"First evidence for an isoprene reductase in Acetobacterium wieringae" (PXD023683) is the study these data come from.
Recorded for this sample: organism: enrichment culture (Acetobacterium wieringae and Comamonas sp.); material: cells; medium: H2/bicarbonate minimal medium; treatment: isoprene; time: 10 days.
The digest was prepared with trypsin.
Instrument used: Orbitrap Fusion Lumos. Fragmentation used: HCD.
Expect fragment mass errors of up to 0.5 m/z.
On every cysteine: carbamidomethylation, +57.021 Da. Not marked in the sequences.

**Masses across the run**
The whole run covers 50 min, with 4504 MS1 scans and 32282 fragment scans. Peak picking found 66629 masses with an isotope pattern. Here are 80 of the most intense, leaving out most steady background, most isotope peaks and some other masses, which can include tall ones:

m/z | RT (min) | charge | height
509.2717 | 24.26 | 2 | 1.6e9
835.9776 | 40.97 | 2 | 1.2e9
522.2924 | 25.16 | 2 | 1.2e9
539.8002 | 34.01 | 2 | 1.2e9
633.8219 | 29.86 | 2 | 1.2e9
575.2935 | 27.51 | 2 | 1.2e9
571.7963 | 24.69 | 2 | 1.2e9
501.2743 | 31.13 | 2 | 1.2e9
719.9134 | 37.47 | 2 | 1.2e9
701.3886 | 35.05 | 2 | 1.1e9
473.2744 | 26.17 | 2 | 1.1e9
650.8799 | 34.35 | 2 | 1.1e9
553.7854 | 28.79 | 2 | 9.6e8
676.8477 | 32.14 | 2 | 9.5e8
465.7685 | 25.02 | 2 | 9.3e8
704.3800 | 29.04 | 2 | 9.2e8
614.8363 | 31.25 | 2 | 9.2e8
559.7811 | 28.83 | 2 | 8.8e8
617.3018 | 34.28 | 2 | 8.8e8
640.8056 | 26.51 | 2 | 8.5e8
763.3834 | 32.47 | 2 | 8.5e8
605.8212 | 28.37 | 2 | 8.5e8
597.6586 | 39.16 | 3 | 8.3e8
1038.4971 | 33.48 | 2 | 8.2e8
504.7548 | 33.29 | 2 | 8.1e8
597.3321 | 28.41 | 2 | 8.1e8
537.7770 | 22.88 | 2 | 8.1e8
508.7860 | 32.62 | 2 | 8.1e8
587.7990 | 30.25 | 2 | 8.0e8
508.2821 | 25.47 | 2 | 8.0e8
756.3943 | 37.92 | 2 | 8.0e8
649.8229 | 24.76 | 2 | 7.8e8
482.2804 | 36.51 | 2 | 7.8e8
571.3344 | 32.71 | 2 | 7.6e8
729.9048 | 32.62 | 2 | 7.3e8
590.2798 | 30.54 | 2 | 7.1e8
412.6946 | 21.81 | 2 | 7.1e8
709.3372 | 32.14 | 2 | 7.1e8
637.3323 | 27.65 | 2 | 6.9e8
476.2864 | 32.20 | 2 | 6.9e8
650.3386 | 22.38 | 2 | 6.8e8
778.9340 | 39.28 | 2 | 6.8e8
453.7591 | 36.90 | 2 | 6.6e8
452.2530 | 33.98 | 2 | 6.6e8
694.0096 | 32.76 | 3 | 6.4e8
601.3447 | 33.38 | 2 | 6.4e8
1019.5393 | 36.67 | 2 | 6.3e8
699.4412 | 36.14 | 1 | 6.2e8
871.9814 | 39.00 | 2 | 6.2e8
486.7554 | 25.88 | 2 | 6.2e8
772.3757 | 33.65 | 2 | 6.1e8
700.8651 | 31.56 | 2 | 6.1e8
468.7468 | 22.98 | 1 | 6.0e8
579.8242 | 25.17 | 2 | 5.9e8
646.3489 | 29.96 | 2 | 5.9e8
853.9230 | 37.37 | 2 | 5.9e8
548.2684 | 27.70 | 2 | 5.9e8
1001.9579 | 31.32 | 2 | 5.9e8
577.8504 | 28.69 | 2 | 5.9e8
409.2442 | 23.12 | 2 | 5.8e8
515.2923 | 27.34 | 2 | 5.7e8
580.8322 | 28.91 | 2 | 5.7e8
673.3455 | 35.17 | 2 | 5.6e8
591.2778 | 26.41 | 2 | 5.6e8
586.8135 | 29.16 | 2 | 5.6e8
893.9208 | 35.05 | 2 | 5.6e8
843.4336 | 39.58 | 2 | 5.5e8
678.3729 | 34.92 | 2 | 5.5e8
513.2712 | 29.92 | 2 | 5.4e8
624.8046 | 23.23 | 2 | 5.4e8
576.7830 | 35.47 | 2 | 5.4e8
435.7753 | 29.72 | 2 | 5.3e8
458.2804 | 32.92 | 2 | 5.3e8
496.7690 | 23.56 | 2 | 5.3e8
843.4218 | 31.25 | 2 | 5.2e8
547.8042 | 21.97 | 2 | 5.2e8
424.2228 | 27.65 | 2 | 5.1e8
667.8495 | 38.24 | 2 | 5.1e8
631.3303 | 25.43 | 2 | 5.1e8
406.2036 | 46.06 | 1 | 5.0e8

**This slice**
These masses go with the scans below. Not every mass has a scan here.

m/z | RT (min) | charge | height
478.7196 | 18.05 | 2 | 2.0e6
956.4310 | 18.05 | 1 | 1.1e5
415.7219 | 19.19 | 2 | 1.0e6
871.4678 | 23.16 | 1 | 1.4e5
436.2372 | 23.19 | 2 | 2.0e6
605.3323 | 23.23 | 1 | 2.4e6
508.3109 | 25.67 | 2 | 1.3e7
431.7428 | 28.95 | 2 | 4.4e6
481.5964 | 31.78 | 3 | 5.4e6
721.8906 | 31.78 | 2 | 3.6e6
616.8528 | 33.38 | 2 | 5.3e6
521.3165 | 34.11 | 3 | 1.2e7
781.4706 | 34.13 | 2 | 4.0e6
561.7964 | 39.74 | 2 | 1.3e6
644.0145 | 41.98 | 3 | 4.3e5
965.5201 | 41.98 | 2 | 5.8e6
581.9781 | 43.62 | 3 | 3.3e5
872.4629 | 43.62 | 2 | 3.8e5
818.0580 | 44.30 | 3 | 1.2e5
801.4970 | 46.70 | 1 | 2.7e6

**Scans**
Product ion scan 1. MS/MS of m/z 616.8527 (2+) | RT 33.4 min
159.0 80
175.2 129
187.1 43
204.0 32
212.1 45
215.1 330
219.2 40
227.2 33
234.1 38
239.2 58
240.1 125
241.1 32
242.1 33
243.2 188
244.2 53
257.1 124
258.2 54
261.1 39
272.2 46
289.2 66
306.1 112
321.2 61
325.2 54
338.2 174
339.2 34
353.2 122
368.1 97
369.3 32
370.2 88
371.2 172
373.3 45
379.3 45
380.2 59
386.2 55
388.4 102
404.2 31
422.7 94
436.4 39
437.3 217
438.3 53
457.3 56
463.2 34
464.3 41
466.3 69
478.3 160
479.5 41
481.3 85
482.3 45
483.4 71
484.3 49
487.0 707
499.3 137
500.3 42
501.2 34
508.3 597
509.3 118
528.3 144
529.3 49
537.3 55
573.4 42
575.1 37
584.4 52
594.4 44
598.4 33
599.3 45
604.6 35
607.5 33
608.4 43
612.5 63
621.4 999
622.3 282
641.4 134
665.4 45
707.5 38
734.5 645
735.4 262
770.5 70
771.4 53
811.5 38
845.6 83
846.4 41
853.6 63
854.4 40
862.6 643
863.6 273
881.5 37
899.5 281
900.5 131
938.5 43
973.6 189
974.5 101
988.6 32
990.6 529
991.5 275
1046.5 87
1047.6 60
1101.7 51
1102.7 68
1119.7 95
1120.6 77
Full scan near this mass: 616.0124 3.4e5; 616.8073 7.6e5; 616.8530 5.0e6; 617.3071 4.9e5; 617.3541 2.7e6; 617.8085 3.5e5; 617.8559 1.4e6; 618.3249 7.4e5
Explained peaks: y1 +R at 175.2, y2 +Y at 338.2, y3 +V at 437.3, y4 +A at 508.3, y5 +L at 621.4, y6 +I at 734.5, y7 +Q at 862.6, y8 +Q at 990.6, y9 +E at 1119.7, b2 +LE at 243.2, b3 +Q at 371.2, b4 +Q at 499.3, b5 +I at 612.5, y2-NH3 at 321.2, y7-NH3 at 845.6, y8-NH3 at 973.6, y9-H2O at 1101.7, y9-NH3 at 1102.7, b3-H2O at 353.2, b4-H2O at 481.3, b5-H2O at 594.4, b6-H2O at 707.5, a2 at 215.1, a5 at 584.4, y3 13C at 438.3, b4 13C at 500.3, y4 13C at 509.3, y5 13C at 622.3, y6 13C at 735.4, y7-NH3 13C at 846.4, y7 13C at 863.6, y8-NH3 13C at 974.5, y8 13C at 991.5, y9 13C at 1120.6
Interpretation: LEQQILAVYR (0.99)

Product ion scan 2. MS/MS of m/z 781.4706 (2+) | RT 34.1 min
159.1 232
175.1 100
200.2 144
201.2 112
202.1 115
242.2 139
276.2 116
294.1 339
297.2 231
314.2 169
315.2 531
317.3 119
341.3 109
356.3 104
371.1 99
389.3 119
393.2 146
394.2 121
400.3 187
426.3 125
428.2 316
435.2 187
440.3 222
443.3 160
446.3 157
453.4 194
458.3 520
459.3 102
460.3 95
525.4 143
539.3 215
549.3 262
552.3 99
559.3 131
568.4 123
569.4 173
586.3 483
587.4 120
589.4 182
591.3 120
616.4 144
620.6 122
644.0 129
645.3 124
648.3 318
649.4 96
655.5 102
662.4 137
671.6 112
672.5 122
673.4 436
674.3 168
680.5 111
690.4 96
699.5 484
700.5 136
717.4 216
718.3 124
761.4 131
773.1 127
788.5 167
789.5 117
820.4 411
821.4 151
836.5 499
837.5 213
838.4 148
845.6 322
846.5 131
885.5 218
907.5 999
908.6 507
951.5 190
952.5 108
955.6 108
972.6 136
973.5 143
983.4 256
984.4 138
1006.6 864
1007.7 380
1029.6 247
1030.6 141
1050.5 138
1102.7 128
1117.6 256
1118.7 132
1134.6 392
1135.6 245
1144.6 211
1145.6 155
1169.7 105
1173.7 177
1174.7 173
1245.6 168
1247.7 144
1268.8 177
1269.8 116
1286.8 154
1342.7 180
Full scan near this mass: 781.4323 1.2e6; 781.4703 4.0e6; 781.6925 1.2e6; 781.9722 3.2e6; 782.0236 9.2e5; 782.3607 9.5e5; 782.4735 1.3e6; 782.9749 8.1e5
Explained peaks: y2 +FK at 294.1, y3 +V at 393.2, y7 at 845.6, y8 +K at 973.5, y9 +E at 1102.7, y10 +A at 1173.7, y11 +L at 1286.8, y11^2+ at 644.0, b2 +KF at 276.2, b3 +L at 389.3, b5 +AE at 589.4, b6 +K at 717.4, b10 at 1169.7, b11 +V at 1268.8, b4-NH3 at 443.3, b6 13C at 718.3, y7 13C at 846.5, b11 13C at 1269.8
Interpretation: KFLAEKPELLVFK (0.90)

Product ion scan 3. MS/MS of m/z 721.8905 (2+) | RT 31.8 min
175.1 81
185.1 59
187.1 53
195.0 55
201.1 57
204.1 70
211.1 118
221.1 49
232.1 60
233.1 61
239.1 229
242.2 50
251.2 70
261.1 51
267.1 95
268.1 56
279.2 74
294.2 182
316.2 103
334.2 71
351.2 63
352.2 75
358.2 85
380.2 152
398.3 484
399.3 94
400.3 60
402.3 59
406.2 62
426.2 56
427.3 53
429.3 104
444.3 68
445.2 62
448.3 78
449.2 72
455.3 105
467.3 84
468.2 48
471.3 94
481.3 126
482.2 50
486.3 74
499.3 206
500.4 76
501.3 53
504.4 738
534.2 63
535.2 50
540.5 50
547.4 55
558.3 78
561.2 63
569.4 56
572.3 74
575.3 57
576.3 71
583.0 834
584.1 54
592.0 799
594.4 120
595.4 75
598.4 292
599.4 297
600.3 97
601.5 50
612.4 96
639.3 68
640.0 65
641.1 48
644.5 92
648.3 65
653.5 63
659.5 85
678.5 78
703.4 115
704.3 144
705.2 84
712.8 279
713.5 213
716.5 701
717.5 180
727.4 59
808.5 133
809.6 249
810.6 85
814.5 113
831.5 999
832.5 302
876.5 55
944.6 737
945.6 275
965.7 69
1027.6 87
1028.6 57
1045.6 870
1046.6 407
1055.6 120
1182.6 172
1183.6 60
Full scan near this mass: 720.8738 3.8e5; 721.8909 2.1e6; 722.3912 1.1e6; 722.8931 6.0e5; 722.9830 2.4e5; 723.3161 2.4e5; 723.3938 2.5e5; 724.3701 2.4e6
Explained peaks: y1 +R at 175.1, y2 +G at 232.1, y4 +AV at 402.3, y6 +GL at 572.3, y7 +S at 659.5, y8 +G at 716.5, y9 +N(deam) at 831.5, y10 +L at 944.6, y11 +T at 1045.6, y12 +H at 1182.6, y12^2+ at 592.0, b2 +FL at 261.1, b3 +H at 398.3, b4 +T at 499.3, b5 +L at 612.4, b6 +N(deam) at 727.4, y9-NH3 at 814.5, y11-H2O at 1027.6, y12-H2O^2+ at 583.0, b3-H2O at 380.2, b4-H2O at 481.3, b5-H2O at 594.4, a2 at 233.1, a4 at 471.3, precursor-H2O^2+ at 712.8, b3 13C at 399.3, b4-H2O 13C at 482.2, b4 13C at 500.4, y8 13C at 717.5, y9 13C at 832.5, y10 13C at 945.6, y11 13C at 1046.6, y12 13C at 1183.6
Interpretation: FLHTLN(deam)GSGLAVGR (0.99)

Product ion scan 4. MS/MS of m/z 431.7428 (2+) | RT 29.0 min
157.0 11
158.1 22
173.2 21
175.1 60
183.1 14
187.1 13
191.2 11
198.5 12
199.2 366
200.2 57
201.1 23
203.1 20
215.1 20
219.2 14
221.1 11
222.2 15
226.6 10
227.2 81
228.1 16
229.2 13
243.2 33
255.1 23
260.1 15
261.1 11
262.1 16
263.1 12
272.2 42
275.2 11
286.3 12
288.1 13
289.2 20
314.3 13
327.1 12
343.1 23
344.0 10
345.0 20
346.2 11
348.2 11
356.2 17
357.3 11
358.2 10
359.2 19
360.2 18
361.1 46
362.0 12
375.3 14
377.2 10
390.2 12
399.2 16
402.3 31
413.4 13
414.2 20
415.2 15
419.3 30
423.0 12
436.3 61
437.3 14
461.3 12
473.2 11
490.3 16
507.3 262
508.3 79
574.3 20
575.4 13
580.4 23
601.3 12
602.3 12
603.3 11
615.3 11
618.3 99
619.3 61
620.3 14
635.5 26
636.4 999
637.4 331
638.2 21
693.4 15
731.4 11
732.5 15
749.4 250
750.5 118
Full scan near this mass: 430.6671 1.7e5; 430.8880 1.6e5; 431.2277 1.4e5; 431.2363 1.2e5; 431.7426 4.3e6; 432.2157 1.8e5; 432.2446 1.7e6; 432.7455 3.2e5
Explained peaks: y1 +R at 175.1, y3 +FN at 436.3, y4 +A at 507.3, y5 +E at 636.4, y6 +I at 749.4, b2 +II at 227.2, b5 +EAF at 574.3, y1-NH3 at 158.1, y2-NH3 at 272.2, y3-NH3 at 419.3, y5-H2O at 618.3, a2 at 199.2, y3 13C at 437.3, y4 13C at 508.3, y5 13C at 637.4, y6 13C at 750.5
Interpretation: IIEAFNR (0.99)

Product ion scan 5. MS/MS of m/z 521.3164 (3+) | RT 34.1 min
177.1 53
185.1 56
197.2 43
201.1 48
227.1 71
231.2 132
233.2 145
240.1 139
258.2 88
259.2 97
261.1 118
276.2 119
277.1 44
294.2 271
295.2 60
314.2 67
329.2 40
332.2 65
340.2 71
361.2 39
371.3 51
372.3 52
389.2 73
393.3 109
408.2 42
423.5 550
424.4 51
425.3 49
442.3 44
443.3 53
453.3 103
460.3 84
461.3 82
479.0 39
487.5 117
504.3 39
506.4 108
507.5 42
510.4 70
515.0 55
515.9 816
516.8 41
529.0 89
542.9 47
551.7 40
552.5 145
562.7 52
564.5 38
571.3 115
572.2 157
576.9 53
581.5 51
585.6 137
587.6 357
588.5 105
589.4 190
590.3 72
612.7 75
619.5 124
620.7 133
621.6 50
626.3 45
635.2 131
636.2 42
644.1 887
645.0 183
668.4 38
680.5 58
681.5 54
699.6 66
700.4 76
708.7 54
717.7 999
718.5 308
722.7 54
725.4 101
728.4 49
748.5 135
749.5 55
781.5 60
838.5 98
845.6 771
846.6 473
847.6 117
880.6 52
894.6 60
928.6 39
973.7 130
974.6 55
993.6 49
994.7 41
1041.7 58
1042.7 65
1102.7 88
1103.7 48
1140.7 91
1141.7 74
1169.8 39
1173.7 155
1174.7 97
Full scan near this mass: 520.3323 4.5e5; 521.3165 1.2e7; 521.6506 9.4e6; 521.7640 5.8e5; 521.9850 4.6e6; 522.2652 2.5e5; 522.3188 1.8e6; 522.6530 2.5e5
Same neutral mass as scan 2, at another charge and at about the same time. Shared peaks include scan 2's b10, y2, y3, y7, y8, y9, y10 and y11^2+.
Explained peaks: y2 +FK at 294.2, y3 +V at 393.3, y4 +L at 506.4, y5 +L at 619.5, y6 +E at 748.5, y7 +P at 845.6, y7^2+ at 423.5, y8 +K at 973.7, y8^2+ at 487.5, y9 +E at 1102.7, y10 +A at 1173.7, y10^2+ at 587.6, y11^2+ +L at 644.1, y12^2+ +F at 717.7, b2 +KF at 276.2, b4 +LA at 460.3, b5 +E at 589.4, b6^3+ +K at 240.1, b9^2+ +PEL at 529.0, b10 +L at 1169.8, b10^2+ at 585.6, b2-H2O at 258.2, b2-NH3 at 259.2, b3-H2O at 371.3, b3-NH3 at 372.3, b4-H2O at 442.3, b4-NH3 at 443.3, b5-H2O at 571.3, b11^2+ or y11-H2O^2+ at 635.2, y4 13C at 507.5, b5 13C at 590.3, y6 13C at 749.5, y7 13C at 846.6, y8 13C at 974.6, y9 13C at 1103.7, y10 13C at 1174.7
Interpretation: KFLAEKPELLVFK (0.99)

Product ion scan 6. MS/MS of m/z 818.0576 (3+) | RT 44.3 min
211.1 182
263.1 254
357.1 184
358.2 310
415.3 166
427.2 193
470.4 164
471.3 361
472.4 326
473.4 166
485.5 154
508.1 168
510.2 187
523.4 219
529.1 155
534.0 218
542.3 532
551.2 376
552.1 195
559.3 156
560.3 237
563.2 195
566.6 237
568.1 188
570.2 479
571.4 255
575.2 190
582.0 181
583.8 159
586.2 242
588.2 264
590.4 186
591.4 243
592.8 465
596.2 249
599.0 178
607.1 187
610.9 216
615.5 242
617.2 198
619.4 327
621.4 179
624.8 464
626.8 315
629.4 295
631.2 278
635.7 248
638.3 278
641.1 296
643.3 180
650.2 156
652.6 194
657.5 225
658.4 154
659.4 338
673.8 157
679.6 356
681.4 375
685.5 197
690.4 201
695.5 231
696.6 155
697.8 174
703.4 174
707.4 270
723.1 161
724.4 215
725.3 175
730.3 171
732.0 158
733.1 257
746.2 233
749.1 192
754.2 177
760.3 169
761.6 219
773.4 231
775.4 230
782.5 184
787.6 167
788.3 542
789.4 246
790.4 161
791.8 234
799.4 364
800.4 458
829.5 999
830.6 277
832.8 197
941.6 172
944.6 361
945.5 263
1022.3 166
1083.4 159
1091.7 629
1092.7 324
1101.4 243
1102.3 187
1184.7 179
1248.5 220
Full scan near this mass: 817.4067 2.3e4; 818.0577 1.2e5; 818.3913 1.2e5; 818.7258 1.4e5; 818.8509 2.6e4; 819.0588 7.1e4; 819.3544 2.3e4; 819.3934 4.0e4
Explained peaks: y4 at 472.4, y5 +F at 619.4, y7 +PL at 829.5, y8 +D at 944.6, y9 +F at 1091.7, y20^3+ at 799.4, b4 at 471.3, b6 +GM at 659.4, b7 +E at 788.3, b10 +PTD at 1101.4, b10^2+ at 551.2, b11 +M(ox) at 1248.5, b11^2+ at 624.8, b12^2+ +L at 681.4, b5-H2O at 510.2, b10-H2O at 1083.4, b10-H2O^2+ at 542.3, a7 at 760.3, b7 13C at 789.4, y7 13C at 830.6, y8 13C at 945.5, y9 13C at 1092.7, b10 13C at 1102.3
Interpretation: GM(ox)EHGMEPTDM(ox)LFDPLFLVIK (0.65); or GMEHGM(ox)EPTDM(ox)LFDPLFLVIK (0.30)
The peaks do not settle the modification site.

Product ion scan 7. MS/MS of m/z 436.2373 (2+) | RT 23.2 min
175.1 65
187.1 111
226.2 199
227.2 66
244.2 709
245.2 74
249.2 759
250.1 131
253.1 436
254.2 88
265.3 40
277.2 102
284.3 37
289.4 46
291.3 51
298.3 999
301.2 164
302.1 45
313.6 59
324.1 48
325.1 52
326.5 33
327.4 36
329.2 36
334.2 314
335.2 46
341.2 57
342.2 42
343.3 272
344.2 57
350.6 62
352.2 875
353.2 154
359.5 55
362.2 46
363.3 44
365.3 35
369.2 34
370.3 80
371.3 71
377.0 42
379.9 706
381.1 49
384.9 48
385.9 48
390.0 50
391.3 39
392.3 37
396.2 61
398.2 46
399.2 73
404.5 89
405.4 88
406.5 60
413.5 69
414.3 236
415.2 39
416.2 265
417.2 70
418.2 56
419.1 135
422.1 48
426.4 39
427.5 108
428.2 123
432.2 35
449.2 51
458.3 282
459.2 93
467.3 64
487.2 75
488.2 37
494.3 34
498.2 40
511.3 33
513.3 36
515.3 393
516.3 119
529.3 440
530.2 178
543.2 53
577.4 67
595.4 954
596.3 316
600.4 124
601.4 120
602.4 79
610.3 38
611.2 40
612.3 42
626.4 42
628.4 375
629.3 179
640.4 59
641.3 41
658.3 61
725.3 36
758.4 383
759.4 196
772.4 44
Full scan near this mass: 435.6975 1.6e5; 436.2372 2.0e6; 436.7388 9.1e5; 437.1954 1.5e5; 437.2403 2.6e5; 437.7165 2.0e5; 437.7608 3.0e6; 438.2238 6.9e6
Explained peaks: y2 +PK at 244.2, y3 +V at 343.3, y4 +D at 458.3, y5 +H at 595.4, y5^2+ at 298.3, y6 +Y at 758.4, y6^2+ at 379.9, b2 +LY at 277.2, b3 +H at 414.3, b4 +D at 529.3, b5 +V at 628.4, b6 +P at 725.3, y2-H2O at 226.2, y5-H2O at 577.4, b3-H2O at 396.2, b4-H2O at 511.3, b5-H2O at 610.3, a2 at 249.2, a5 at 600.4, precursor-H2O^2+ at 427.5, b3 13C at 415.2, y4 13C at 459.2, b4 13C at 530.2, y5 13C at 596.3, b5 13C at 629.3, y6 13C at 759.4
Interpretation: LYHDVPK (0.99)

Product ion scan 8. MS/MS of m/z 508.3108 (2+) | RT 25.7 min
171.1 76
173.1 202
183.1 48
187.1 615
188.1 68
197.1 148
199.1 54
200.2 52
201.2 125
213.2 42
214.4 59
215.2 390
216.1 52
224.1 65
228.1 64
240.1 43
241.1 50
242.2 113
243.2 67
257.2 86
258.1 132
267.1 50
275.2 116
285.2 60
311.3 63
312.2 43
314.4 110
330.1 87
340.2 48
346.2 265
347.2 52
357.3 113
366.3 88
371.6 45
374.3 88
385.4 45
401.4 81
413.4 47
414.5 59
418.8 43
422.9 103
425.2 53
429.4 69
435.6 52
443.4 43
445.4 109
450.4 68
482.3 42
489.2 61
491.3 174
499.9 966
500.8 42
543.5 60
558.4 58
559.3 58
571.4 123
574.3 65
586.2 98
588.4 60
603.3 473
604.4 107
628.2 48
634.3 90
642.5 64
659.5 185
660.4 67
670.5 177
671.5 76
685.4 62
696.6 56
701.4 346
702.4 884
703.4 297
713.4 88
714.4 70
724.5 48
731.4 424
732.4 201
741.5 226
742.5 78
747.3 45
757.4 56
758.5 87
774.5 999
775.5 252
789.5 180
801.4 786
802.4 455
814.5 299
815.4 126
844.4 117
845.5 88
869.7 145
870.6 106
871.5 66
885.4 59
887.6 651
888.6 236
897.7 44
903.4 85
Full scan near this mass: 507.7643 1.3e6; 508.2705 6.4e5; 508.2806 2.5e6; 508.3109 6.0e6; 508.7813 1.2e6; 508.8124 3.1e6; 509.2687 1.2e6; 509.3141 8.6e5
Explained peaks: y2 +QK at 275.2, y3 +A at 346.2, y4 +V at 445.4, y5 +L at 558.4, y6 +T at 659.5, y7 +D at 774.5, y8 +L at 887.6, b2 +KL at 242.2, b3 +D at 357.3, b5 +TL at 571.4, b6 +V at 670.5, b7 +A at 741.5, y2-H2O at 257.2, y7-NH3 at 757.4, b3-NH3 at 340.2, b7-NH3 at 724.5, y6 13C at 660.4, b6 13C at 671.5, b7 13C at 742.5, y7 13C at 775.5, y8 13C at 888.6
Interpretation: KLDTLVAQK (0.99)

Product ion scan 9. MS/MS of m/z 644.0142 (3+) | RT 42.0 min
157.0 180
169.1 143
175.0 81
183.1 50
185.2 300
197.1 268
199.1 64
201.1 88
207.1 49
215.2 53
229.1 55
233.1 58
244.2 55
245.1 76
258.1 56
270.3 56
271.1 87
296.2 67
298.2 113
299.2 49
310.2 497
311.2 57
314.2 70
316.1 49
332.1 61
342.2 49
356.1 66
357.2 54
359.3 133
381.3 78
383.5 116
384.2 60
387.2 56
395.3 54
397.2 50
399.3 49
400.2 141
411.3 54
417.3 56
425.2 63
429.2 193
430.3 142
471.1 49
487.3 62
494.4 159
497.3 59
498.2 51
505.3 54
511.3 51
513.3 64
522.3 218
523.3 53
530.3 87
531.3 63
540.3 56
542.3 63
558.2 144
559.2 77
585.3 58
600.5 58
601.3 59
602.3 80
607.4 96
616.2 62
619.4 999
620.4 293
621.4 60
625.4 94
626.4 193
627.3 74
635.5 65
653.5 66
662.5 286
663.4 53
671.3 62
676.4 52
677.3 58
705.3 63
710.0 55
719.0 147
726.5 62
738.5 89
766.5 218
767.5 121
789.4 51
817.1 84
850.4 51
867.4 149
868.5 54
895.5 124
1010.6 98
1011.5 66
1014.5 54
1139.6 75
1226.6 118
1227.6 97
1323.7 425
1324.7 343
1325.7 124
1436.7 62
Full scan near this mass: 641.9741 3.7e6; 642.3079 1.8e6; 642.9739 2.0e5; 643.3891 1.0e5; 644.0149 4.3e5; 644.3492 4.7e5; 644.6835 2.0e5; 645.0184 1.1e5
Explained peaks: y1 +R at 175.0, y3 +AI at 359.3, y4 +Y at 522.3, y5 +P at 619.4, y5^2+ at 310.2, y6 +F at 766.5, y7 +E at 895.5, y8 +D at 1010.6, y9 +E at 1139.6, y10 +S at 1226.6, y11 +P at 1323.7, y11^2+ at 662.5, y12 +L at 1436.7, y12^2+ at 719.0, y14^2+ +PV at 817.1, b2 +AL at 185.2, b3 +I at 298.2, b4 +P at 395.3, b5 +V at 494.4, b6 +L at 607.4, y2-NH3 at 271.1, y4-NH3 at 505.3, y5-H2O at 601.3, y5-NH3 at 602.3, y4 13C at 523.3, y5 13C at 620.4, y6 13C at 767.5, y8 13C at 1011.5, y10 13C at 1227.6, y11 13C at 1324.7
Interpretation: ALIPVLPSEDEFPYAIR (0.99)

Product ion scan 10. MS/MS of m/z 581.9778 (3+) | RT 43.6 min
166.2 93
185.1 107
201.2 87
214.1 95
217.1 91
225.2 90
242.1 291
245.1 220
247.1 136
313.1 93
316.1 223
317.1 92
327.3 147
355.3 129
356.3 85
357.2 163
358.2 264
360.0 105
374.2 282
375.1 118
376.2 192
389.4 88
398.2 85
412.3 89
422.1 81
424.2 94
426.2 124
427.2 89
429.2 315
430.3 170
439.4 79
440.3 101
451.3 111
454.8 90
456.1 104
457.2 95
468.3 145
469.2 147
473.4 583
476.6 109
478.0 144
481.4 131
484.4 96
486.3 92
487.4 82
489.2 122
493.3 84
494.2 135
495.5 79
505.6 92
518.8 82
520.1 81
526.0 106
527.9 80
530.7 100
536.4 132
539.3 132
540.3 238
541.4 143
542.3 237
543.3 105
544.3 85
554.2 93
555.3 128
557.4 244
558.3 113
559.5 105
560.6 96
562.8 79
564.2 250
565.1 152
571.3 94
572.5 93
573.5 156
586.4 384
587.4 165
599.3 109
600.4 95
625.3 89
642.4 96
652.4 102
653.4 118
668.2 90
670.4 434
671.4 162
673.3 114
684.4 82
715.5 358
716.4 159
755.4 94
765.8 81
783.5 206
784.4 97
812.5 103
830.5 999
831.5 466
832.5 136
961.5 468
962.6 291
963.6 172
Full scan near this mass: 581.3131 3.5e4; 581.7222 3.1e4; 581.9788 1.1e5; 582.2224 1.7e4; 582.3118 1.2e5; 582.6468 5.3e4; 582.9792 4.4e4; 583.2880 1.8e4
Explained peaks: y3 +NIK at 374.2, y4 +V at 473.4, y5 +L at 586.4, y6 +E at 715.5, y7 +D at 830.5, y8 +M at 961.5, y8^2+ at 481.4, y10^2+ +AL at 573.5, b2 +LQ at 242.1, b3 +I at 355.3, b5 +DE at 599.3, b6 +A at 670.4, b7 +L at 783.5, y3-NH3 at 357.2, b2-NH3 at 225.2, a3 at 327.3, y5 13C at 587.4, b6 13C at 671.4, y6 13C at 716.4, b7 13C at 784.4, y7 13C at 831.5, y8 13C at 962.6
Interpretation: LQIDEALMDELVNIK (0.99)

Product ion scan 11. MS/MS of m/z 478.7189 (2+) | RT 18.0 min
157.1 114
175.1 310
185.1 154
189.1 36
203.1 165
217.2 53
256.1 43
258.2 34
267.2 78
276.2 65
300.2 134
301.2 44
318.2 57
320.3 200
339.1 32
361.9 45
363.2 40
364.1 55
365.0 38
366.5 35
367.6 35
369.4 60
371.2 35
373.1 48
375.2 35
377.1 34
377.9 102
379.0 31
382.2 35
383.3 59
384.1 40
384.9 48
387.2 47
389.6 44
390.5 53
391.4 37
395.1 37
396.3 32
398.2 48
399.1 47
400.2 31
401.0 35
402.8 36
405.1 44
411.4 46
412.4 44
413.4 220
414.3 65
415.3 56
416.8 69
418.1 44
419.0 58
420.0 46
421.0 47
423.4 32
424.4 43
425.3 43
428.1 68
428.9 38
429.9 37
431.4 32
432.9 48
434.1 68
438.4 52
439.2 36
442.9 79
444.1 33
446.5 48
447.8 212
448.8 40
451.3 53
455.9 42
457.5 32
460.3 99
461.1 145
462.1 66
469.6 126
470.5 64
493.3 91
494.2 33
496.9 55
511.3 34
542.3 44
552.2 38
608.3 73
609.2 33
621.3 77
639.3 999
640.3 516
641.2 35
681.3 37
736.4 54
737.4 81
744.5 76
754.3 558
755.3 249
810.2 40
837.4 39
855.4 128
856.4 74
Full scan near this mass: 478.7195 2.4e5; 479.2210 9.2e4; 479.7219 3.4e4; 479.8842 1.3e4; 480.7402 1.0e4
Explained peaks: y2 +EK at 276.2, y3 +H at 413.4, y4 +E at 542.3, y5 +P at 639.3, y5^2+ at 320.3, y6 +D at 754.3, y6^2+ at 377.9, y7 +T at 855.4, b2 +TT at 203.1, b3 +D at 318.2, b6 +PEH at 681.3, y2-H2O at 258.2, y6-H2O at 736.4, y6-NH3 at 737.4, y7-H2O at 837.4, b2-H2O at 185.1, b3-H2O at 300.2, a2 at 175.1, precursor-H2O^2+ at 469.6, y3 13C at 414.3, y5 13C at 640.3, y6 13C at 755.3, y7 13C at 856.4
Interpretation: TTDPEHEK (0.99)

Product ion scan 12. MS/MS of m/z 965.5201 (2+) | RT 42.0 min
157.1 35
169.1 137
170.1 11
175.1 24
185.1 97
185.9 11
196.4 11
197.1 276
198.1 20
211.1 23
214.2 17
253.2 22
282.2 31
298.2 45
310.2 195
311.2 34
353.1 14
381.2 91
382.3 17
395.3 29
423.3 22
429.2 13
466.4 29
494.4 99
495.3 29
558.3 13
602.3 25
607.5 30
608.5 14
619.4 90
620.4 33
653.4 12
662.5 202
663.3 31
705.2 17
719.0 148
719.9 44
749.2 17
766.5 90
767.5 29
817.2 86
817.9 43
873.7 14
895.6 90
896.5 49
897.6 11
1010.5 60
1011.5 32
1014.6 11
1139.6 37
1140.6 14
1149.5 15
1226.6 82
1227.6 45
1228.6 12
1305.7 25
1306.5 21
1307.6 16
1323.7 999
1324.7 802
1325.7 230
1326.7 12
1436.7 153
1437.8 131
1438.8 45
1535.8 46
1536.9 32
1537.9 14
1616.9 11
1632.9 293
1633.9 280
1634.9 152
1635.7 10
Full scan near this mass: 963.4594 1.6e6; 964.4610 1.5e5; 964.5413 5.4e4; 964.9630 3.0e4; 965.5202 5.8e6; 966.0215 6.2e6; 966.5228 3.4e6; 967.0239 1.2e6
Same neutral mass as scan 9, at another charge and at about the same time. The peaks in common include that scan's y8, y9, y10, y11, y11^2+, y12, y12^2+ and y14^2+.
Explained peaks: y1 +R at 175.1, y5 at 619.4, y6 +F at 766.5, y7 +E at 895.6, y8 +D at 1010.5, y9 +E at 1139.6, y10 +S at 1226.6, y11 +P at 1323.7, y11^2+ at 662.5, y12 +L at 1436.7, y12^2+ at 719.0, y13 +V at 1535.8, y14 +P at 1632.9, y14^2+ at 817.2, b2 +AL at 185.1, b3 +I at 298.2, b4 +P at 395.3, b5 +V at 494.4, b6 +L at 607.5, y5-NH3 at 602.3, y11-H2O at 1305.7, a5 at 466.4, b5 13C at 495.3, b6 13C at 608.5, y5 13C at 620.4, y6 13C at 767.5, y7 13C at 896.5, y8 13C at 1011.5, y9 13C at 1140.6, y10 13C at 1227.6, y11 13C at 1324.7, y12 13C at 1437.8, y13 13C at 1536.9, y14 13C at 1633.9
Interpretation: ALIPVLPSEDEFPYAIR (0.99)

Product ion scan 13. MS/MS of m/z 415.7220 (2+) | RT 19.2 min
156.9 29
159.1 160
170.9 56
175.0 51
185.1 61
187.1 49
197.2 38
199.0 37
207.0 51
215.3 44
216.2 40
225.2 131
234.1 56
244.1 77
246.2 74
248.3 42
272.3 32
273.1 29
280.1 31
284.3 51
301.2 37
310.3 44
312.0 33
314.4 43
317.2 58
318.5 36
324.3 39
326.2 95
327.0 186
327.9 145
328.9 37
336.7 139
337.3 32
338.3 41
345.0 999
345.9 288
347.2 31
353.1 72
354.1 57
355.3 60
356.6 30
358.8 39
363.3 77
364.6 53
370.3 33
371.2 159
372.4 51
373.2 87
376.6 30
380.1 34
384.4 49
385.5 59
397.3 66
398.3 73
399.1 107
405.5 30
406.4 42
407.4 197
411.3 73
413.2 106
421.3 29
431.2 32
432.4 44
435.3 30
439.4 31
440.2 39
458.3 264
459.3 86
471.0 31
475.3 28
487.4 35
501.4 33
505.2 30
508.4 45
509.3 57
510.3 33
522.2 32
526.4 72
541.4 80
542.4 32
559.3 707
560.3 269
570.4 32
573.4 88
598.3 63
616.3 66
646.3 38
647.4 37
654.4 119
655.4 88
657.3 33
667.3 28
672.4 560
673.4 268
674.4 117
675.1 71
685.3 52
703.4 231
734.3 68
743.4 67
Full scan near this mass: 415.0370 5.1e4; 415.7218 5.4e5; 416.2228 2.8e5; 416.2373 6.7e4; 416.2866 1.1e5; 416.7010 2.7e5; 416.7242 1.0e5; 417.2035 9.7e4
Explained peaks: y2 +SK at 234.1, y3 +H at 371.2, y4 +S at 458.3, y5 +T at 559.3, y6 +L at 672.4, y6^2+ at 336.7, y7 +A at 743.4, b2 +SA at 159.1, b4 +LT at 373.2, y4-H2O at 440.2, y6-H2O at 654.4, y4 13C at 459.3, y5 13C at 560.3, y6 13C at 673.4
Interpretation: SALTSHSK (0.45); or SAITSHSK (0.45)
The I/L forms fit the peaks equally well.

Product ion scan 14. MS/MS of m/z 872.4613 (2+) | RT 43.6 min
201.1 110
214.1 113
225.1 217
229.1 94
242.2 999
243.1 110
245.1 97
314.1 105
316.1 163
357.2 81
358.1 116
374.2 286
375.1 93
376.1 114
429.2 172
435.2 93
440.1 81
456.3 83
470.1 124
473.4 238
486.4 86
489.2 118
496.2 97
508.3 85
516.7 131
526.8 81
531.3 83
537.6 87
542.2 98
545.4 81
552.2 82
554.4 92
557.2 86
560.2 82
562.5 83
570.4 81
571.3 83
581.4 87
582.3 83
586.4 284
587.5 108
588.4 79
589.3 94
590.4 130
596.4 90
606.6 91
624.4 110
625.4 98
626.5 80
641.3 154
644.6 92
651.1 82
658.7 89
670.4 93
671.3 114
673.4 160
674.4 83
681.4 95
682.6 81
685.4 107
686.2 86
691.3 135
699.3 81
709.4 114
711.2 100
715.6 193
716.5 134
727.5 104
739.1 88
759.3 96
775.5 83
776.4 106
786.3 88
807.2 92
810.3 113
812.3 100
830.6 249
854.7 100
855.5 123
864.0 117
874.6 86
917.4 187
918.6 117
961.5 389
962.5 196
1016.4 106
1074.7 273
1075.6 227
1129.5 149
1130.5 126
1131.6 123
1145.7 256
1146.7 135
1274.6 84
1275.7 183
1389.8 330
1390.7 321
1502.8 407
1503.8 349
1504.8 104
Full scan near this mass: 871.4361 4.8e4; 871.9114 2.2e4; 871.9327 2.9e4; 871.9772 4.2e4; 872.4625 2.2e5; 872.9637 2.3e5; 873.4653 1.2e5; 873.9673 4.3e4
The same neutral mass as scan 10, at another charge and at about the same time. Recurring here: that scan's b2, b6, y3, y4, y5, y6, y7 and y8.
Explained peaks: y3 +NIK at 374.2, y4 +V at 473.4, y5 +L at 586.4, y6 +E at 715.6, y7 +D at 830.6, y8 +M at 961.5, y9 +L at 1074.7, y10 +A at 1145.7, y11 +E at 1274.6, y12 +D at 1389.8, y13 +I at 1502.8, b2 +LQ at 242.2, b6 at 670.4, y4-NH3 at 456.3, b2-NH3 at 225.1, b5-H2O at 581.4, a5 at 571.3, y3 13C at 375.1, y5 13C at 587.5, y8 13C at 962.5, y9 13C at 1075.6, y10 13C at 1146.7, y12 13C at 1390.7, y13 13C at 1503.8
Interpretation: LQIDEALMDELVNIK (0.95)

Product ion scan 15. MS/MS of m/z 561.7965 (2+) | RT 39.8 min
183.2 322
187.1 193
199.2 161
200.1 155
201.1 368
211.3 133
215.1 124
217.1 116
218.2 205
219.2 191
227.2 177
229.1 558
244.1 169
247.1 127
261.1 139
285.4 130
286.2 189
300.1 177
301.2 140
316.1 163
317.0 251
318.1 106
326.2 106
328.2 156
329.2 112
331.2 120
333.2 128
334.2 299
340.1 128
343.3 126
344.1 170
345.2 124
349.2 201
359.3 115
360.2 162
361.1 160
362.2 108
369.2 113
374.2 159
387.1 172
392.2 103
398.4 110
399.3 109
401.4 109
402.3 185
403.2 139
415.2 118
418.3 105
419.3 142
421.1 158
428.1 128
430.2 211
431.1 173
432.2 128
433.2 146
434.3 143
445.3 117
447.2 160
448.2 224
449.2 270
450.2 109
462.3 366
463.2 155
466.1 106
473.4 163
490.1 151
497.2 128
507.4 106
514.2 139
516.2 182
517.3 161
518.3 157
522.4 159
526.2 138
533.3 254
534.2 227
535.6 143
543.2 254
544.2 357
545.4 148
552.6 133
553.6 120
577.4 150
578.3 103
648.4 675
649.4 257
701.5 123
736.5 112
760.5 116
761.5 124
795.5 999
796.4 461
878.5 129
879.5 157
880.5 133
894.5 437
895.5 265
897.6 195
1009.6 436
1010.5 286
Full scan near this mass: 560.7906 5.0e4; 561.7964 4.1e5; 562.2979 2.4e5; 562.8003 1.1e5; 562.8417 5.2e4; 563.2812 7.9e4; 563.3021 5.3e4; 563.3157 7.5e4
Explained peaks: y2 +AK at 218.2, y3 +M at 349.2, y4 +L at 462.3, y5 +D at 577.4, y6 +A at 648.4, y7 +F at 795.5, y8 +V at 894.5, y9 +D at 1009.6, b2 +LD at 229.1, b3 +V at 328.2, a2 at 201.1, a3 at 300.1, a4 at 447.2, y4 13C at 463.2, y6 13C at 649.4, y7 13C at 796.4, y8 13C at 895.5, y9 13C at 1010.5
Interpretation: LDVFADLMAK (0.98)

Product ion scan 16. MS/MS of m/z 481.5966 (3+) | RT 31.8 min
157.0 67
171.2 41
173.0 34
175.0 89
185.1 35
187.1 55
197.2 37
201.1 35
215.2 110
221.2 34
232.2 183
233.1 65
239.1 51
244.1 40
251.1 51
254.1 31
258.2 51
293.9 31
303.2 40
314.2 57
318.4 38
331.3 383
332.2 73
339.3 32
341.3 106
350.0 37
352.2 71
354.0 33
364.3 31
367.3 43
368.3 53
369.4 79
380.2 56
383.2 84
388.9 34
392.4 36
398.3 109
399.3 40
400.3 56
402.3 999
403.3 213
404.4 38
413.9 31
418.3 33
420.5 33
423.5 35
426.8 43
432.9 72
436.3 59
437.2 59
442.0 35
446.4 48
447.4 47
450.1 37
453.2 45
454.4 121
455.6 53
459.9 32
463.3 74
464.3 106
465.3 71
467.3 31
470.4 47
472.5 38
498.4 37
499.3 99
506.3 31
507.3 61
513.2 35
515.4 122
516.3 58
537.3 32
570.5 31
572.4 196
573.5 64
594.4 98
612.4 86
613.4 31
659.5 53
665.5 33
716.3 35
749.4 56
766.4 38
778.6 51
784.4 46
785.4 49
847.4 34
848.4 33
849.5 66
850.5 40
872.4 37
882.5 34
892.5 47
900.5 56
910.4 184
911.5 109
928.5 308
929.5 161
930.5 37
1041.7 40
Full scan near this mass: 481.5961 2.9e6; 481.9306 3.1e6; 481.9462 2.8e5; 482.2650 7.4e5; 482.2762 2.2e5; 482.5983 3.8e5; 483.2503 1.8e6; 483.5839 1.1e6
The same neutral mass as scan 3, at another charge and at about the same time. The peaks in common include scan 3's b4, b5, y1, y2, y4, y6, y7 and y8.
Explained peaks: y1 +R at 175.0, y2 +G at 232.2, y3 +V at 331.3, y4 +A at 402.3, y5 +L at 515.4, y6 +G at 572.4, y7 +S at 659.5, y8 +G at 716.3, b3 +FLH at 398.3, b4 +T at 499.3, b5 +L at 612.4, b7 +N(deam)G at 784.4, b9 +SG at 928.5, y2-NH3 at 215.2, b5-H2O at 594.4, b9-H2O at 910.4, b3 13C at 399.3, y4 13C at 403.3, y6 13C at 573.5, b5 13C at 613.4, b9-H2O 13C at 911.5, b9 13C at 929.5
Interpretation: FLHTLN(deam)GSGLAVGR (0.98)

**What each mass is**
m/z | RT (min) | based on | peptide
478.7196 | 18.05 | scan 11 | TTDPEHEK
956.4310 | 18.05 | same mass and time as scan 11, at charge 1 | TTDPEHEK
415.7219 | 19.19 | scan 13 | SALTSHSK (I or L uncertain)
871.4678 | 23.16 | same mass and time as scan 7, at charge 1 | LYHDVPK
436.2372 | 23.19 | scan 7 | LYHDVPK
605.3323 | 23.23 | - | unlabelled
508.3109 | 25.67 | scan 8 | KLDTLVAQK
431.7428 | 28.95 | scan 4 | IIEAFNR
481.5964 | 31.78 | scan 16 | FLHTLN(deam)GSGLAVGR
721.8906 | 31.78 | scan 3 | FLHTLN(deam)GSGLAVGR
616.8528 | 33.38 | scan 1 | LEQQILAVYR
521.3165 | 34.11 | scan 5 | KFLAEKPELLVFK
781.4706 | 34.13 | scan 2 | KFLAEKPELLVFK
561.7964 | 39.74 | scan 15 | LDVFADLMAK
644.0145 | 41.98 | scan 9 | ALIPVLPSEDEFPYAIR
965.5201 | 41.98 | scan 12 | ALIPVLPSEDEFPYAIR
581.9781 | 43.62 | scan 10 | LQIDEALMDELVNIK
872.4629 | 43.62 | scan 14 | LQIDEALMDELVNIK
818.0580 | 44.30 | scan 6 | GM(ox)EHGMEPTDM(ox)LFDPLFLVIK (site uncertain)
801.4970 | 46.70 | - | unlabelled